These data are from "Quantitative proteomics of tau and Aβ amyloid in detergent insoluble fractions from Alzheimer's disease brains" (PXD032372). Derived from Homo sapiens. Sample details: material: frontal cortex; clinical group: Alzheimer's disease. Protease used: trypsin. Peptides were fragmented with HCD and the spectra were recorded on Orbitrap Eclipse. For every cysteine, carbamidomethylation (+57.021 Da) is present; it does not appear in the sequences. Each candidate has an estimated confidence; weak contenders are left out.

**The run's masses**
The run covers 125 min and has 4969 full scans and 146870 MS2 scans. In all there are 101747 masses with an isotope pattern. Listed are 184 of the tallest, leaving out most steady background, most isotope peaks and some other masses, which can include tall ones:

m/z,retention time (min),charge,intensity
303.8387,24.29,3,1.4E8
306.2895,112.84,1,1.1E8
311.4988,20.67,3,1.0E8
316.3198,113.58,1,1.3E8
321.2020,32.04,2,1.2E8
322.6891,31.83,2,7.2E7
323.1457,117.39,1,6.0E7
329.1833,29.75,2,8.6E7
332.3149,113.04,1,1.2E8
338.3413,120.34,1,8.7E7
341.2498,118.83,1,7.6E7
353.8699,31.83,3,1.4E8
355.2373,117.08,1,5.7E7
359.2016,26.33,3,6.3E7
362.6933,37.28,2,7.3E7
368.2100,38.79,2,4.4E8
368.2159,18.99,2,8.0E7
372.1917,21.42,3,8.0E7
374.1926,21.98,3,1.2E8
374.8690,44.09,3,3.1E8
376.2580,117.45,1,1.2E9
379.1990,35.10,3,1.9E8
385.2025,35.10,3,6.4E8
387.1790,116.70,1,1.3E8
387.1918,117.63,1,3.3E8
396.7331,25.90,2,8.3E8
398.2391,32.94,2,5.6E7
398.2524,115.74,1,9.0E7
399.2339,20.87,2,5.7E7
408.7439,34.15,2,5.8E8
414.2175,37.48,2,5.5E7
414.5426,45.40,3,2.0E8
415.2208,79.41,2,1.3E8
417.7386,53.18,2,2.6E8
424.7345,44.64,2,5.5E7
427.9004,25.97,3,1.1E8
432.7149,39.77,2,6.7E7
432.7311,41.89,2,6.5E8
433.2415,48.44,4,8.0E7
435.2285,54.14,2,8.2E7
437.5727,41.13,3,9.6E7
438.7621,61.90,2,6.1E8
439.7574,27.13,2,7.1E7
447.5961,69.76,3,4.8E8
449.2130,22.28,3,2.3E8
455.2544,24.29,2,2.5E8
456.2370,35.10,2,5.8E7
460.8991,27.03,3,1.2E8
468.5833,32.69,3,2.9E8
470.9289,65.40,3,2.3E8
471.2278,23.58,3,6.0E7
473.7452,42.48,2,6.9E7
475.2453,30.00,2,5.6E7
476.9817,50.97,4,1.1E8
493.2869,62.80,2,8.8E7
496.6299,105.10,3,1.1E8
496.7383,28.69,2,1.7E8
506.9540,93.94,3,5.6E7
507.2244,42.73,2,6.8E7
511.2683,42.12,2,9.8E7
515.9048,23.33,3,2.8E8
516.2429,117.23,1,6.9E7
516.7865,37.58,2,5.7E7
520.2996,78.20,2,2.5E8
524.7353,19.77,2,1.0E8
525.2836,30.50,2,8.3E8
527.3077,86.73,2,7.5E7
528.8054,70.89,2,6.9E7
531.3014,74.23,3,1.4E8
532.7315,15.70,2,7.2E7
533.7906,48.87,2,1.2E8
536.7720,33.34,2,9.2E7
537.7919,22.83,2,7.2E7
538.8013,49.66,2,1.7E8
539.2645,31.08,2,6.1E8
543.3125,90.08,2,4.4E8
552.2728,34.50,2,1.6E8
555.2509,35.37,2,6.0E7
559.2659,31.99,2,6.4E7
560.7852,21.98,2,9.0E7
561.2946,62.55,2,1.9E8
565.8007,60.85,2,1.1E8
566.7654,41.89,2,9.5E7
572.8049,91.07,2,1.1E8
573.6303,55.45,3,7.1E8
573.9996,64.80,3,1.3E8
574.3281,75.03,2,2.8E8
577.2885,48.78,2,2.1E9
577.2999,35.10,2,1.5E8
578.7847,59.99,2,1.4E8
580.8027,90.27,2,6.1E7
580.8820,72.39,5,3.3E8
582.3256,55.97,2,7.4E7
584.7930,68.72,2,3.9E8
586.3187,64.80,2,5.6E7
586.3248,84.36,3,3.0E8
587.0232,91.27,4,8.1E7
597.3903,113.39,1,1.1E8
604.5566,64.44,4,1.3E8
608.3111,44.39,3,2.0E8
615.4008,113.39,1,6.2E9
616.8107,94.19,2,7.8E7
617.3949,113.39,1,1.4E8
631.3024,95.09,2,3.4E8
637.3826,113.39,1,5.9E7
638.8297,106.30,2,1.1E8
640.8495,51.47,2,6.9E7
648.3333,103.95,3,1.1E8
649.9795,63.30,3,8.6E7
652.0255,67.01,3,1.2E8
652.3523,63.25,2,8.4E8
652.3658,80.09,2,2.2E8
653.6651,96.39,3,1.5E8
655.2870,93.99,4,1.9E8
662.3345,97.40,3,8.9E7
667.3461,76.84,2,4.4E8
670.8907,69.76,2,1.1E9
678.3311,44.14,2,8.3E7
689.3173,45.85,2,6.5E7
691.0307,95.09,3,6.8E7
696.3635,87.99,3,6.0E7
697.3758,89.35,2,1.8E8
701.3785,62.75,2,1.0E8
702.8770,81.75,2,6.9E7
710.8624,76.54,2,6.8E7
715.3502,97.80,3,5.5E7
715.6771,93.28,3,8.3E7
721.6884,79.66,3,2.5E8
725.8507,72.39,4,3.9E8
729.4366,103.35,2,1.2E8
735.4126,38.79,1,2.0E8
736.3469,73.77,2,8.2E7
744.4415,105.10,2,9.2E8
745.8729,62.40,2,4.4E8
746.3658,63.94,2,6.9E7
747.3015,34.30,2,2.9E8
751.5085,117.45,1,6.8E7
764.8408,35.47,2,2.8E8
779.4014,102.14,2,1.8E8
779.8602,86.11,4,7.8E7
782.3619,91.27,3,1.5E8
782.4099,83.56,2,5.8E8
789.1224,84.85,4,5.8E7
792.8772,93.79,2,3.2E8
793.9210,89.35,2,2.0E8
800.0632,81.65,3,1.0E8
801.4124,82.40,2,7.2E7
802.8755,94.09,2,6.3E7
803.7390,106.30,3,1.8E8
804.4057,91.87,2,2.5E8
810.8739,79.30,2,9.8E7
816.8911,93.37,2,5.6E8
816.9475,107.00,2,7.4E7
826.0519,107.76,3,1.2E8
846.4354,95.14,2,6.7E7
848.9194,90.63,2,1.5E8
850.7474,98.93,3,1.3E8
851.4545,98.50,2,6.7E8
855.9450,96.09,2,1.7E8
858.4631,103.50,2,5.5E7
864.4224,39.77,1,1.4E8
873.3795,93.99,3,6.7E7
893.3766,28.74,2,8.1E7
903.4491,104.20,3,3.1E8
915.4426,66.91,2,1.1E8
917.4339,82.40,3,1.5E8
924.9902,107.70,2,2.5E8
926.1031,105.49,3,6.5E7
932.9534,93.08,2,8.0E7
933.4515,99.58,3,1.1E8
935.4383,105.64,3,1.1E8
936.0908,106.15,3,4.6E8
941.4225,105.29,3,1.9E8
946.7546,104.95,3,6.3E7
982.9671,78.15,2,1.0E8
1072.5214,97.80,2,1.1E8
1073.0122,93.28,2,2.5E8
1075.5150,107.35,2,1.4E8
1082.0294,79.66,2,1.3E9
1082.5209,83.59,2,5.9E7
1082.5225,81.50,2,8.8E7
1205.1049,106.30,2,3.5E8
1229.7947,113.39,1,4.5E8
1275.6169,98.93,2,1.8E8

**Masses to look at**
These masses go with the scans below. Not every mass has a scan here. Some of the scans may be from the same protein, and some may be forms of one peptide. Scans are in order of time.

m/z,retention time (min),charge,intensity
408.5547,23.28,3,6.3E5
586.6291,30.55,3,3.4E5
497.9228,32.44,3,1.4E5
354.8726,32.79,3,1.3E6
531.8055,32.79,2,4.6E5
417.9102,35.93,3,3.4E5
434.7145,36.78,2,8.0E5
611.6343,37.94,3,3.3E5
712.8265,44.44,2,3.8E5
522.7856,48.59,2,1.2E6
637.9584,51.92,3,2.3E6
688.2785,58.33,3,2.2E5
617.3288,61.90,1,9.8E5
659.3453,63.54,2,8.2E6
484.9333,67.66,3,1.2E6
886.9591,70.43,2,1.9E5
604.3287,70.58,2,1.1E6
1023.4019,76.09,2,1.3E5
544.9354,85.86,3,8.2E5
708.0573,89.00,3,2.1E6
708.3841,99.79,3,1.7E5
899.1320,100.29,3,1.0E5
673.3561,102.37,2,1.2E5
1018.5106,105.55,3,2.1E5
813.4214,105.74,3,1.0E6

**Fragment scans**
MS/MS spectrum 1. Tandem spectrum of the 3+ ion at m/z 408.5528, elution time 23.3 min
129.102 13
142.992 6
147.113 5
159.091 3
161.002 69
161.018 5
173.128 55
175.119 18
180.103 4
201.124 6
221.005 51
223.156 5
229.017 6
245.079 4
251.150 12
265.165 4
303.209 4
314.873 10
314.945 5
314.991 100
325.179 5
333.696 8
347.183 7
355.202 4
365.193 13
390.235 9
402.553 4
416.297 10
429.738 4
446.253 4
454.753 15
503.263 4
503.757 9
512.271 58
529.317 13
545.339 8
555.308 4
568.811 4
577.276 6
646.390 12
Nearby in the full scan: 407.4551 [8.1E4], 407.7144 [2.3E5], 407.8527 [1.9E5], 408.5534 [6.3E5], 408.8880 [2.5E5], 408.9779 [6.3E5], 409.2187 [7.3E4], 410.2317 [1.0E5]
Possible identities:
1. SLDEIHPTRR (confident, 99%)
Protein: Regulating synaptic membrane exocytosis protein 1 (RIMS1, Q86UR5)
Fragment annotation: 175.119 (y(1)), 529.317 (y(4)), 265.165 (y(4)(2+)), 333.696 (y(5)(2+)), 390.235 (y(6)(2+)), 454.753 (y(7)(2+)), 512.271 (y(8)(2+)), 568.811 (y(9)(2+)), 201.124 (b(2)), 325.179 (y(5)-NH3(2+)), 503.263 (y(8)-H2O(2+)), 503.757 (y(8)-NH3(2+)), 173.128 (a(2)), 402.553 (prec-H2O(3+))
Probably mixed in: HLNPDTELKR, 3+, precursor 408.22. Ions: 251.150 (b(2)), 365.193 (b(3)), 416.297 (y(3)), 545.339 (y(4)), 577.276 (b(5)), 646.390 (y(5))

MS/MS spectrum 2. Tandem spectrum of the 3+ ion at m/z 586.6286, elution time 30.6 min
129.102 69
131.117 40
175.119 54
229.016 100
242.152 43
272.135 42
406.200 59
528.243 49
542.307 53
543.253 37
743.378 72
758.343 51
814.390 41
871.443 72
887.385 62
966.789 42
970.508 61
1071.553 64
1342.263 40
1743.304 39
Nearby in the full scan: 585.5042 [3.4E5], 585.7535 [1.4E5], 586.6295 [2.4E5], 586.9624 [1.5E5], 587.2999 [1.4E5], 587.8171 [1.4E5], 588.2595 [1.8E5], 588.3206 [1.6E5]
Possible identities:
1. LQESTQTVQSLHGSSR (confident, 99%)
Protein: Serine/threonine-protein kinase MRCK beta (CDC42BPB, Q9Y5S2)
Fragment annotation: 175.119 (y(1)), 406.200 (y(4)), 272.135 (y(5)(2+)), 743.378 (y(7)), 871.443 (y(8)), 970.508 (y(9)), 1071.553 (y(10)), 242.152 (b(2)), 814.390 (y(15)-NH3(2+))

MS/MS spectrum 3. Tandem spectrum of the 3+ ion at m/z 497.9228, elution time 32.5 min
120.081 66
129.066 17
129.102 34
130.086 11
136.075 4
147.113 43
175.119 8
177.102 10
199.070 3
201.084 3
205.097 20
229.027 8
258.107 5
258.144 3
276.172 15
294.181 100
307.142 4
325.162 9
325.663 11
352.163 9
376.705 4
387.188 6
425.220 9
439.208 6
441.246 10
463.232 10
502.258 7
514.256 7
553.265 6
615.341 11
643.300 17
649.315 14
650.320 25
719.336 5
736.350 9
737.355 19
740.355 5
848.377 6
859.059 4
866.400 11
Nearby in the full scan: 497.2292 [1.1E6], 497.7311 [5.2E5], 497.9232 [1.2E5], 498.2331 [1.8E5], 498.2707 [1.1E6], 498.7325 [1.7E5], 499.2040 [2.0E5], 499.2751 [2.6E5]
Possible identities:
1. LREDEPHLETPR (confident, 99%)
Protein: Protein spire homolog 2 (SPIRE2, Q8WWL2)
Fragment annotation: 175.119 (y(1)), 502.258 (y(4)), 615.341 (y(5)), 376.705 (y(6)(2+)), 514.256 (b(4)), 643.300 (b(5)), 740.355 (b(6)), 439.208 (b(7)(2+)), 650.320 (b(11)-H2O(2+))

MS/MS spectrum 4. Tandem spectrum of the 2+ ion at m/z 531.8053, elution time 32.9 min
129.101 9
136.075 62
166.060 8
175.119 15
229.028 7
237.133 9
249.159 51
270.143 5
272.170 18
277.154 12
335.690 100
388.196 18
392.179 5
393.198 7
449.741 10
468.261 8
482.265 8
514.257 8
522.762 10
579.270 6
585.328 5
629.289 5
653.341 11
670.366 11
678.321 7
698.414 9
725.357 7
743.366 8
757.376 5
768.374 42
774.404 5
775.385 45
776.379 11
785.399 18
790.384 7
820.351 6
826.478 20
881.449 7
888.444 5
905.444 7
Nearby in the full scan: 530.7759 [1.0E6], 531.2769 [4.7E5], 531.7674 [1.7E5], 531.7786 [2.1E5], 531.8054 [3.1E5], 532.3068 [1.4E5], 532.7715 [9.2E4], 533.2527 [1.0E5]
Possible identities:
1. VHQIELAPR (probable, 90%)
Protein: Serine/threonine-protein kinase MRCK beta (CDC42BPB, Q9Y5S2)
Fragment annotation: 175.119 (y(1)), 272.170 (y(2)), 585.328 (y(5)), 698.414 (y(6)), 826.478 (y(7)), 482.265 (y(8)(2+)), 237.133 (b(2)), 774.404 (b(7)-NH3)

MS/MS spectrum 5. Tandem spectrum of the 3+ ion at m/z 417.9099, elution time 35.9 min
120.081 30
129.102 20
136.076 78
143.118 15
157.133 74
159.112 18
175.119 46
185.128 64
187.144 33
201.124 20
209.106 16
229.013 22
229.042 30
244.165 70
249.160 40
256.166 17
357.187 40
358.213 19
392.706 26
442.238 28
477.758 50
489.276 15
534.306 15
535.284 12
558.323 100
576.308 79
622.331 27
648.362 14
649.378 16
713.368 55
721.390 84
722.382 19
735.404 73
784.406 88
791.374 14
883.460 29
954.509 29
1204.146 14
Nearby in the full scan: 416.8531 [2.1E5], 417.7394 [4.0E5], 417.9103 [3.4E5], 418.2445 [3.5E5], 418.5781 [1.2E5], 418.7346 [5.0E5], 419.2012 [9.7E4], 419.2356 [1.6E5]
Possible identities:
1. LAIAVAHSSQVR (confident, 99%)
Protein: Leucine-rich repeat-containing protein 73 (LRRC73, Q5JTD7)
Fragment annotation: 175.119 (y(1)), 489.276 (y(4)), 576.308 (y(5)), 713.368 (y(6)), 357.187 (y(6)(2+)), 784.406 (y(7)), 392.706 (y(7)(2+)), 442.238 (y(8)(2+)), 954.509 (y(9)), 477.758 (y(9)(2+)), 534.306 (y(10)(2+)), 185.128 (b(2)), 157.133 (a(2)), 256.166 (internal AIA)

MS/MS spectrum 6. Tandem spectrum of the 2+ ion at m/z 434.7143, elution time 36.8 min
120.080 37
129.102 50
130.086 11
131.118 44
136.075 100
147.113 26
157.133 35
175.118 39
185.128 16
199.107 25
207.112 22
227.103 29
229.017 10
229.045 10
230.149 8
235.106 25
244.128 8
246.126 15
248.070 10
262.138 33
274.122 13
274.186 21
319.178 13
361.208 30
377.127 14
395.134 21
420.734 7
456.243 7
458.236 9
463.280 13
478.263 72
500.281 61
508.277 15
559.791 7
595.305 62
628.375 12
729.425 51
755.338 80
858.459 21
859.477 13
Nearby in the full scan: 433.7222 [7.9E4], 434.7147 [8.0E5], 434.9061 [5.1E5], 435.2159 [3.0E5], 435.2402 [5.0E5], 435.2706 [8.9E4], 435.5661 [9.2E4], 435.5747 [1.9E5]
Possible identities:
1. LCSFVDK (confident, 99%)
Protein: Serine/threonine-protein kinase MRCK beta (CDC42BPB, Q9Y5S2)
Fragment annotation: 147.113 (y(1)), 262.138 (y(2)), 361.208 (y(3)), 508.277 (y(4)), 595.305 (y(5)), 755.338 (y(6)), 274.122 (b(2)), 129.102 (y(1)-H2O), 130.086 (y(1)-NH3), 244.128 (y(2)-H2O), 246.126 (a(2)), 120.080 (immonium F)

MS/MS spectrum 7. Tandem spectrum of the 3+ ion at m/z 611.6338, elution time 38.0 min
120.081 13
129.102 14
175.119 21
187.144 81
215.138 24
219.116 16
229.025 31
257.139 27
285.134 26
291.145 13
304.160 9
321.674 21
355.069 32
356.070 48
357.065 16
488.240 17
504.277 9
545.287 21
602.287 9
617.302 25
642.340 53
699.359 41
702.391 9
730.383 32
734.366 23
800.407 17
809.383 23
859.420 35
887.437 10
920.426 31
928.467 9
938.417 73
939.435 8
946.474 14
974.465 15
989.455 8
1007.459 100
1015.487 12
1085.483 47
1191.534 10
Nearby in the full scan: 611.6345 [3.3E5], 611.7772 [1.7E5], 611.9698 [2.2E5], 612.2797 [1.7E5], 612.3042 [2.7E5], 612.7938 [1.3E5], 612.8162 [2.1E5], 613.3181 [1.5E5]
Possible identities:
1. RASQSSLESSTGPPCIR (confident, 99%)
Protein: Regulating synaptic membrane exocytosis protein 1 (RIMS1, Q86UR5)
Fragment annotation: 175.119 (y(1)), 545.287 (y(4)), 642.340 (y(5)), 321.674 (y(5)(2+)), 699.359 (y(6)), 800.407 (y(7)), 887.437 (y(8)), 974.465 (y(9)), 617.302 (b(6)), 730.383 (b(7)), 859.420 (b(8)), 1015.487 (b(10)-H2O), 702.391 (a(7))

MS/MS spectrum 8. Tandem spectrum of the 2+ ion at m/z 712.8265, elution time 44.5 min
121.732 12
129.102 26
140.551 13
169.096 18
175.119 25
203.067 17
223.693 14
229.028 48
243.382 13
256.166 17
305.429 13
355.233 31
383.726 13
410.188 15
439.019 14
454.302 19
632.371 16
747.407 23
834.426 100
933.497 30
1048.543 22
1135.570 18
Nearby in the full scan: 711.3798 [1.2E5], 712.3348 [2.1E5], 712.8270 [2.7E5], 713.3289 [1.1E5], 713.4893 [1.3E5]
Possible identities:
1. SSDSDVSDVSAISR (confident, 99%)
Protein: Regulating synaptic membrane exocytosis protein 1 (RIMS1, Q86UR5)
Fragment annotation: 175.119 (y(1)), 632.371 (y(6)), 747.407 (y(7)), 834.426 (y(8)), 933.497 (y(9)), 1048.543 (y(10)), 1135.570 (y(11)), 203.067 (internal SD)

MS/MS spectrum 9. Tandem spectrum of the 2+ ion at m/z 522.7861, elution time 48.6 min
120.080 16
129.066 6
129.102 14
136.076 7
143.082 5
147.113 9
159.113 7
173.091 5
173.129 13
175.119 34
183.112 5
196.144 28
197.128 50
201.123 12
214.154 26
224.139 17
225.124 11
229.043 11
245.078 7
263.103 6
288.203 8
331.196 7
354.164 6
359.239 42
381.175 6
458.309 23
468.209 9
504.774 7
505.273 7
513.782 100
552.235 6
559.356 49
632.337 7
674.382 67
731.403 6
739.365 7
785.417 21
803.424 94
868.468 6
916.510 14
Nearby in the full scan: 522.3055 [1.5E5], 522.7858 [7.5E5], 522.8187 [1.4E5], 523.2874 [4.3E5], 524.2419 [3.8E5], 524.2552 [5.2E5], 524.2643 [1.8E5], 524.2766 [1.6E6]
Possible identities:
1. QLEDTVALR (confident, 99%)
Protein: Serine/threonine-protein kinase MRCK beta (CDC42BPB, Q9Y5S2)
Fragment annotation: 175.119 (y(1)), 288.203 (y(2)), 359.239 (y(3)), 458.309 (y(4)), 559.356 (y(5)), 674.382 (y(6)), 803.424 (y(7)), 916.510 (y(8)), 785.417 (y(7)-H2O), 224.139 (b(2)-H2O), 225.124 (b(2)-NH3), 354.164 (b(3)-NH3), 468.209 (b(4)-H2O), 739.365 (b(7)-H2O), 214.154 (a(2)), 513.782 (prec-H2O(2+)), 173.129 (internal TV-CO), 183.112 (internal TV-H2O), 201.123 (internal TV), 245.078 (internal ED)

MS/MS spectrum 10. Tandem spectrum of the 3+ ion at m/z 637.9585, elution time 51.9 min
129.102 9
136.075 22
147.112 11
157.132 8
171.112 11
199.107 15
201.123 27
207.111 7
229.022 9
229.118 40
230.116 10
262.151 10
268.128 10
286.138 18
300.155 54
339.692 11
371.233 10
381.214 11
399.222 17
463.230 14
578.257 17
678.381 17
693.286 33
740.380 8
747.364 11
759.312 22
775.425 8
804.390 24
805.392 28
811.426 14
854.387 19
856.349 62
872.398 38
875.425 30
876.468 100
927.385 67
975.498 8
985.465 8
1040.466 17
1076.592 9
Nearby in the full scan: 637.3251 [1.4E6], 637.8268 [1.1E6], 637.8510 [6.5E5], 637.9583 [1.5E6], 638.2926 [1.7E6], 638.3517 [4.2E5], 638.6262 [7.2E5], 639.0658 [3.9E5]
Possible identities:
1. EKEAEDGIIAYDDCGVK (confident, 99%)
Protein: Cold shock domain-containing protein E1 (CSDE1, O75534)
Fragment annotation: 147.112 (y(1)), 463.230 (y(4)), 578.257 (y(5)), 693.286 (y(6)), 856.349 (y(7)), 927.385 (y(8)), 1040.466 (y(9)), 759.312 (b(7)), 872.398 (b(8)), 129.102 (y(1)-H2O), 854.387 (b(8)-H2O), 286.138 (internal DGI), 136.075 (immonium Y)
Probably mixed in: DLAVAGPEM(+15.99)QVK, 2+, precursor 637.33. Ions: 229.118 (b(2)), 300.155 (b(3)), 399.222 (b(4)), 747.364 (y(6)), 804.390 (y(7)), 875.425 (y(8))

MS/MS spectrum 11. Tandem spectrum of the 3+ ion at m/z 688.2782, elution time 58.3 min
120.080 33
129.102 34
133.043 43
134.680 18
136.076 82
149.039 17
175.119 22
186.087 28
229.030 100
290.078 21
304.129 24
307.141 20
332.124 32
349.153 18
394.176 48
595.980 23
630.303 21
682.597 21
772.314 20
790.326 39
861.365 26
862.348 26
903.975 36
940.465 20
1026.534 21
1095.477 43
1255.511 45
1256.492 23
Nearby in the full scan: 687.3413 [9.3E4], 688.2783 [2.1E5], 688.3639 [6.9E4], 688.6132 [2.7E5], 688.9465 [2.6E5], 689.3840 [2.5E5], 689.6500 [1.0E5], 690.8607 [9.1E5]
Possible identities:
1. QGYACEVCSFACHVSCK (confident, 99%)
Protein: Serine/threonine-protein kinase MRCK beta (CDC42BPB, Q9Y5S2)
Fragment annotation: 307.141 (y(2)), 394.176 (y(3)), 630.303 (y(5)), 790.326 (y(6)), 861.365 (y(7)), 1095.477 (y(9)), 1255.511 (y(10)), 186.087 (b(2)), 349.153 (b(3)), 129.102 (y(1)-H2O), 772.314 (y(6)-H2O), 332.124 (b(3)-NH3), 1256.492 (b(11)-NH3), 682.597 (prec-NH3(3+)), 290.078 (internal CE), 120.080 (immonium F), 133.043 (immonium C(cam)), 136.076 (immonium Y)

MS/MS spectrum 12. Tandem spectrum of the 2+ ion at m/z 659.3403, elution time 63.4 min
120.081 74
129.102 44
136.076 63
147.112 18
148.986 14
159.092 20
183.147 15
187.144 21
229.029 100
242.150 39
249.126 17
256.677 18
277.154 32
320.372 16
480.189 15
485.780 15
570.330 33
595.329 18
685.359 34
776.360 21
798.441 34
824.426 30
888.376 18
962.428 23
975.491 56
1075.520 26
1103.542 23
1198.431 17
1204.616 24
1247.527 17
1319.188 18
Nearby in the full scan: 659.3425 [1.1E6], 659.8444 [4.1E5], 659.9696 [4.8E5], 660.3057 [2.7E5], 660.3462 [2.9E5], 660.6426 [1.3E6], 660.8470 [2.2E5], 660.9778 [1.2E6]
Possible identities:
1. LQTARPSDSQSK (probable, 85%)
2. other (unlikely, 15%)
Protein: Dual specificity protein phosphatase 16 (DUSP16, Q9BY84)
Fragment annotation: 147.112 (y(1)), 975.491 (y(9)), 1204.616 (y(11)), 242.150 (b(2)), 570.330 (b(5)), 129.102 (y(1)-H2O)

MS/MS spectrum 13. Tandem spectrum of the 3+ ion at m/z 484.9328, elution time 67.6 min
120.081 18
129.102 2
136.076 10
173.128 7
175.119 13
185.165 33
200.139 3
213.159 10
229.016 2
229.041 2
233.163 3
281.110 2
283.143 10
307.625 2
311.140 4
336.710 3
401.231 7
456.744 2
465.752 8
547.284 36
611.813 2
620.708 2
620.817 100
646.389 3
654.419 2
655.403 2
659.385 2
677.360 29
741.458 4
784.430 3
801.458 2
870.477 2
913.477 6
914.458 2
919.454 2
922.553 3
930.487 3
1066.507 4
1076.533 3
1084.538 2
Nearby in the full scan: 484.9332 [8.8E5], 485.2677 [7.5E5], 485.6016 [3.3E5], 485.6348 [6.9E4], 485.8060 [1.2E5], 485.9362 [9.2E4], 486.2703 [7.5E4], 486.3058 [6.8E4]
Possible identities:
1. VLFYEEELVRR (confident, 99%)
Protein: Serine/threonine-protein kinase MRCK beta (CDC42BPB, Q9Y5S2)
Fragment annotation: 175.119 (y(1)), 336.710 (y(5)(2+)), 801.458 (y(6)), 401.231 (y(6)(2+)), 465.752 (y(7)(2+)), 547.284 (y(8)(2+)), 620.817 (y(9)(2+)), 677.360 (y(10)(2+)), 213.159 (b(2)), 784.430 (y(6)-NH3), 913.477 (y(7)-NH3), 456.744 (y(7)-H2O(2+)), 1076.533 (y(8)-NH3), 611.813 (y(9)-H2O(2+)), 185.165 (a(2)), 283.143 (internal FY-CO), 311.140 (internal FY), 120.081 (immonium F), 136.076 (immonium Y)

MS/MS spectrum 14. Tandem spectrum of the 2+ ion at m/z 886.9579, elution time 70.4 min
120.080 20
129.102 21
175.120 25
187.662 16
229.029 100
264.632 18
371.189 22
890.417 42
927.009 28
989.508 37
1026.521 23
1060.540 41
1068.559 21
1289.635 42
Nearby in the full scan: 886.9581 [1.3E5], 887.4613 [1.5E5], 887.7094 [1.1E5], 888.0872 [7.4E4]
Possible identities:
1. IAADITQAVSLSQGNER (probable, 90%)
Protein: Lysosomal-trafficking regulator (LYST, Q99698)
Fragment annotation: 175.120 (y(1)), 890.417 (y(8)), 989.508 (y(9)), 1060.540 (y(10)), 1289.635 (y(12)), 371.189 (b(4))

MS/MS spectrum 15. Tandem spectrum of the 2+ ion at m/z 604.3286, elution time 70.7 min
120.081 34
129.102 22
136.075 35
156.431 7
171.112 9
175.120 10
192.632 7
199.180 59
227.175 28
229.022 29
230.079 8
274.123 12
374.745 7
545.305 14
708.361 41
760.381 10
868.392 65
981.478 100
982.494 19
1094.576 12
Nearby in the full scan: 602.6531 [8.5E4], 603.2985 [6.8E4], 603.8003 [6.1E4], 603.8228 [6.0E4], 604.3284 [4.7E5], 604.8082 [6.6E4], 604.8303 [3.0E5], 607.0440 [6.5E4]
Possible identities:
1. LILCYEIQR (confident, 99%)
Protein: Serine/threonine-protein kinase MRCK beta (CDC42BPB, Q9Y5S2)
Fragment annotation: 175.120 (y(1)), 545.305 (y(4)), 708.361 (y(5)), 868.392 (y(6)), 981.478 (y(7)), 1094.576 (y(8)), 227.175 (b(2)), 199.180 (a(2)), 274.123 (internal LC), 136.075 (immonium Y)

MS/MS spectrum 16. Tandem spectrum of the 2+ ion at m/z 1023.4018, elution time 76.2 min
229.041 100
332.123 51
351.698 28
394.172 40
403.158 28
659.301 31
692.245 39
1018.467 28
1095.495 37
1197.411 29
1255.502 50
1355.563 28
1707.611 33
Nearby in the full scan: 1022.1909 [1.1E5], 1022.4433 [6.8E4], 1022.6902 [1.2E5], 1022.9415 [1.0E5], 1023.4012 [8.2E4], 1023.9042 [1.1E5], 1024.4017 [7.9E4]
Relative to scan 11, the neutral mass is about 17.02 Da lighter. The peaks in common include that scan's y(3) and y(10). Moved by the same mass: that scan's b(3) to 332.123.
Possible identities:
1. (-17.03)-QGYACEVCSFACHVSCK (probable, 90%)
Protein: Serine/threonine-protein kinase MRCK beta (CDC42BPB, Q9Y5S2)
Fragment annotation: 394.172 (y(3)), 1255.502 (y(10)), 332.123 (b(3)), 403.158 (b(4)), 692.245 (b(6))

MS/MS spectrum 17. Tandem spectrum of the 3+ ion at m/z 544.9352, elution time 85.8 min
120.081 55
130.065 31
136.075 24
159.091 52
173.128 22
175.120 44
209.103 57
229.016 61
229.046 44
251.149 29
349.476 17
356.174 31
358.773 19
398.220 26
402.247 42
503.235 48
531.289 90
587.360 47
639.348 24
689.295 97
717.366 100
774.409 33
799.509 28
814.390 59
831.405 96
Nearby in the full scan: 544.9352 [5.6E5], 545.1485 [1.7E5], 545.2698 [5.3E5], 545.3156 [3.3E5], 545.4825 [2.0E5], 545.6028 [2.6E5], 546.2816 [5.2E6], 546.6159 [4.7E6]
Possible identities:
1. HAFFEGLNWENIR (confident, 99%)
Protein: Serine/threonine-protein kinase MRCK beta (CDC42BPB, Q9Y5S2)
Fragment annotation: 175.120 (y(1)), 402.247 (y(3)), 531.289 (y(4)), 717.366 (y(5)), 831.405 (y(6)), 209.103 (b(2)), 356.174 (b(3)), 503.235 (b(4)), 689.295 (b(6)), 814.390 (y(6)-NH3), 120.081 (immonium F), 159.091 (immonium W)

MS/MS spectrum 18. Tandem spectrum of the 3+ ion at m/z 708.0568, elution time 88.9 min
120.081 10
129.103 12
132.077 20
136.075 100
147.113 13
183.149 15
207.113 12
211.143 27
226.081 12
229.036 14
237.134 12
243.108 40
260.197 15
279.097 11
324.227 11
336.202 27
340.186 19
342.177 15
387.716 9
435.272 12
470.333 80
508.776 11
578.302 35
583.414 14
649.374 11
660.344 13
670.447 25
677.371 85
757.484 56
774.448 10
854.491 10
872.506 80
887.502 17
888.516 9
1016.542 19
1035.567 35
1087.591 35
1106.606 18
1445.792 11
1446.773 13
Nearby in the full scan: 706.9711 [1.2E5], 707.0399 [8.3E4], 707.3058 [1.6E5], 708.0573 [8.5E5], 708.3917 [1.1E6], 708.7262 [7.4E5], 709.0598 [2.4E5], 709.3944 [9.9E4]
Possible identities:
1. NQVVHVPLEAYDSSLPLIK (confident, 99%)
Protein: Serine/threonine-protein kinase MRCK beta (CDC42BPB, Q9Y5S2)
Fragment annotation: 147.113 (y(1)), 260.197 (y(2)), 470.333 (y(4)), 583.414 (y(5)), 670.447 (y(6)), 757.484 (y(7)), 872.506 (y(8)), 1035.567 (y(9)), 1106.606 (y(10)), 1445.792 (y(13)), 243.108 (b(2)), 342.177 (b(3)), 578.302 (b(5)), 677.371 (b(6)), 387.716 (b(7)(2+)), 887.502 (b(8)), 1016.542 (b(9)), 508.776 (b(9)(2+)), 1087.591 (b(10)), 129.103 (y(1)-H2O), 854.491 (y(8)-H2O), 226.081 (b(2)-NH3), 660.344 (b(6)-NH3), 649.374 (a(6)), 183.149 (internal PL-CO), 211.143 (internal PL), 237.134 (internal VH), 279.097 (internal YD), 324.227 (internal LPL), 336.202 (internal VVH), 340.186 (internal PLE), 435.272 (internal VVHV), 136.075 (immonium Y)

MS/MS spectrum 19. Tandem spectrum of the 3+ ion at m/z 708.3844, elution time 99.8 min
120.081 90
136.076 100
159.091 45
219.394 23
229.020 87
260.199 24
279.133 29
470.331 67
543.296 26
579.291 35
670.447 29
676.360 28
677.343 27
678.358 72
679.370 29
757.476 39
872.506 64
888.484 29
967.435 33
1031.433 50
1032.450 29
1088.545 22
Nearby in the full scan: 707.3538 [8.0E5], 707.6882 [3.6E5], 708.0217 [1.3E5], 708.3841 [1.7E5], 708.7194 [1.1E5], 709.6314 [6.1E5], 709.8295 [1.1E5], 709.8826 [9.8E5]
Relative to scan 18, the neutral mass is about 0.98 Da heavier. Shared peaks include that scan's y(2), y(4), y(6), y(7) and y(8). Moved by the same mass: that scan's b(5) to 579.291, b(6) to 678.358, b(8) to 888.484.
Possible identities:
1. N(+0.98)QVVHVPLEAYDSSLPLIK (likely, 70%)
2. NQ(+0.98)VVHVPLEAYDSSLPLIK (unlikely, 15%)
3. other (unlikely, 15%)
Protein: Serine/threonine-protein kinase MRCK beta (CDC42BPB, Q9Y5S2)
Fragment annotation (best match): 260.199 (y(2)), 470.331 (y(4)), 670.447 (y(6)), 757.476 (y(7)), 872.506 (y(8)), 579.291 (b(5)), 678.358 (b(6)), 888.484 (b(8)), 136.076 (immonium Y)

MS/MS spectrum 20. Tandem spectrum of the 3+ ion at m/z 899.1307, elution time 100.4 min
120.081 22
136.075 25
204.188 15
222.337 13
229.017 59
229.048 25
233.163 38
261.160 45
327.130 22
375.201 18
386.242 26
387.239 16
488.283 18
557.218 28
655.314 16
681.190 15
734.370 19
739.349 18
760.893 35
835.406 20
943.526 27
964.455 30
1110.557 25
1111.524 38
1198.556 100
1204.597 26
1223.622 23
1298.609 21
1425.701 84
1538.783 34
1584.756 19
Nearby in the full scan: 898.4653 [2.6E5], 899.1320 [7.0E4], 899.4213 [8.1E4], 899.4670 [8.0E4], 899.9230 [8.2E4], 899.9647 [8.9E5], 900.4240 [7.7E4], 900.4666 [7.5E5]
Possible identities: no confident match
Seems to contain ions of: LFIGGLSFETTEESLR, 2+, precursor 899.96. Ions: 261.160 (b(2)), 488.283 (b(5)), 734.370 (y(6)), 964.455 (y(8)), 1111.524 (y(9)), 1198.556 (y(10))

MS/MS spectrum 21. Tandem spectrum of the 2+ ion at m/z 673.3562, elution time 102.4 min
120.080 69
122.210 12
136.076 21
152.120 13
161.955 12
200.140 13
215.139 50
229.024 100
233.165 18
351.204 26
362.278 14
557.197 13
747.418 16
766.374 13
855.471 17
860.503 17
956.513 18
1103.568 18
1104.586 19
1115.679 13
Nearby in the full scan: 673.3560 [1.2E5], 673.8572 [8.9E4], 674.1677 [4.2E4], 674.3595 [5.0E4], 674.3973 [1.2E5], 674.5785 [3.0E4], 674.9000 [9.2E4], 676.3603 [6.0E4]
Possible identities:
1. EIFTYLVEGFK (likely, 80%)
2. other (unlikely, 20%)
Protein: Lysosomal-trafficking regulator (LYST, Q99698), if the peptide is right
Fragment annotation: 351.204 (y(3)), 855.471 (y(7)), 956.513 (y(8)), 1103.568 (y(9)), 215.139 (a(2)), 120.080 (immonium F), 136.076 (immonium Y)

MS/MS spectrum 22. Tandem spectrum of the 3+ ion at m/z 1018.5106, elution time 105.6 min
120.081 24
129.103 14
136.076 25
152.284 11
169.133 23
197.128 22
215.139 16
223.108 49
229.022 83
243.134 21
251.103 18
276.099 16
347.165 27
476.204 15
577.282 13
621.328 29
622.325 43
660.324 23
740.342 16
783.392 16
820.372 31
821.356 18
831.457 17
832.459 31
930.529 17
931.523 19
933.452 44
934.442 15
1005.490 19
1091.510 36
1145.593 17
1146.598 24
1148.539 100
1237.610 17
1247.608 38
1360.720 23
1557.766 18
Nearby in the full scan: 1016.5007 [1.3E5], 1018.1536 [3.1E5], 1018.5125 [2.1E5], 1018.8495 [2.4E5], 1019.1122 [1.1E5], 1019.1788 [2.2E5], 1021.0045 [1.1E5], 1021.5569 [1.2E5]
Possible identities: unknown

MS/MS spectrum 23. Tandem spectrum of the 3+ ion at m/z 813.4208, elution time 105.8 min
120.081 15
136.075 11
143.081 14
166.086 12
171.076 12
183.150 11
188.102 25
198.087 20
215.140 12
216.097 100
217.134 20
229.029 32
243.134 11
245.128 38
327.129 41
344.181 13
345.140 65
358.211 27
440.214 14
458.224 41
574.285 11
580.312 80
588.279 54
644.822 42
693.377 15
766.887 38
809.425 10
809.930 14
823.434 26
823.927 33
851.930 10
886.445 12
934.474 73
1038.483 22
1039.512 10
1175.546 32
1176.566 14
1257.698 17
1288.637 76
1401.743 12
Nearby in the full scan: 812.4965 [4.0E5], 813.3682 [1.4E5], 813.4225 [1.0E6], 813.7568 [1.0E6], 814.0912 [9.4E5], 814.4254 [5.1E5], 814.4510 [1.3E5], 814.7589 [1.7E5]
Possible identities:
1. NTEILPPGSHTGFSGLHLPFIGF (probable, 90%)
Protein: Serine/threonine-protein kinase MRCK beta (CDC42BPB, Q9Y5S2)
Fragment annotation: 166.086 (y(1)), 580.312 (y(5)), 934.474 (y(18)(2+)), 216.097 (b(2)), 345.140 (b(3)), 458.224 (b(4)), 574.285 (b(11)(2+)), 198.087 (b(2)-H2O), 327.129 (b(3)-H2O), 440.214 (b(4)-H2O), 188.102 (a(2)), 215.140 (internal EI-CO), 217.134 (internal PF-CO), 243.134 (internal EI), 245.128 (internal PF), 344.181 (internal TEI), 358.211 (internal LPF), 120.081 (immonium F)

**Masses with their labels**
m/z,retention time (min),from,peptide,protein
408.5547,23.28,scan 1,SLDEIHPTRR,RIMS1
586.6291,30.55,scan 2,LQESTQTVQSLHGSSR,CDC42BPB
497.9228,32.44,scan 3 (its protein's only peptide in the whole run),LREDEPHLETPR,SPIRE2 (rests on one peptide)
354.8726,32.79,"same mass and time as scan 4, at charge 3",VHQIELAPR,CDC42BPB
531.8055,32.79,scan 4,VHQIELAPR,CDC42BPB
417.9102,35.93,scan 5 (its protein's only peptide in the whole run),LAIAVAHSSQVR,LRRC73 (rests on one peptide)
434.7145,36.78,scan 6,LCSFVDK,CDC42BPB
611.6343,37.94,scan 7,RASQSSLESSTGPPCIR,RIMS1
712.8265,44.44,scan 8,SSDSDVSDVSAISR,RIMS1
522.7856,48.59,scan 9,QLEDTVALR,CDC42BPB
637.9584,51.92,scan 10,EKEAEDGIIAYDDCGVK,CSDE1
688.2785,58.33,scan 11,QGYACEVCSFACHVSCK,CDC42BPB
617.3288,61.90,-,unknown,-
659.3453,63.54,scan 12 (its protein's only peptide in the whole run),LQTARPSDSQSK,DUSP16 (rests on one peptide)
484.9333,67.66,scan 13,VLFYEEELVRR,CDC42BPB
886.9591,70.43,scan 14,IAADITQAVSLSQGNER,LYST
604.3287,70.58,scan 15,LILCYEIQR,CDC42BPB
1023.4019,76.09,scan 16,(-17.03)-QGYACEVCSFACHVSCK,CDC42BPB
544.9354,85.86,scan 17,HAFFEGLNWENIR,CDC42BPB
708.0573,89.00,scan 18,NQVVHVPLEAYDSSLPLIK,CDC42BPB
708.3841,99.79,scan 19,N(+0.98)QVVHVPLEAYDSSLPLIK (site uncertain),CDC42BPB
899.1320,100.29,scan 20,unknown,-
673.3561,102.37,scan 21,EIFTYLVEGFK (uncertain),"LYST, if the peptide is right"
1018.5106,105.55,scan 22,unknown,-
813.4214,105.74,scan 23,NTEILPPGSHTGFSGLHLPFIGF,CDC42BPB

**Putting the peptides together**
- Scans 1, 7 and 8: 3 peptides of Regulating synaptic membrane exocytosis protein 1 (RIMS1, Q86UR5). These scans cover residues 977-986, 1339-1352 and 1675-1691 of its 1692 residues.
- Scans 2, 4, 6, 9, 11, 13, 15, 16, 17, 18, 19 and 23: 10 peptides of Serine/threonine-protein kinase MRCK beta (CDC42BPB, Q9Y5S2). These scans cover residues 339-351, 379-401, 461-476, 510-518, 694-704, 783-789, 1052-1068, 1223-1241, 1281-1289 and 1351-1359 of its 1711 residues.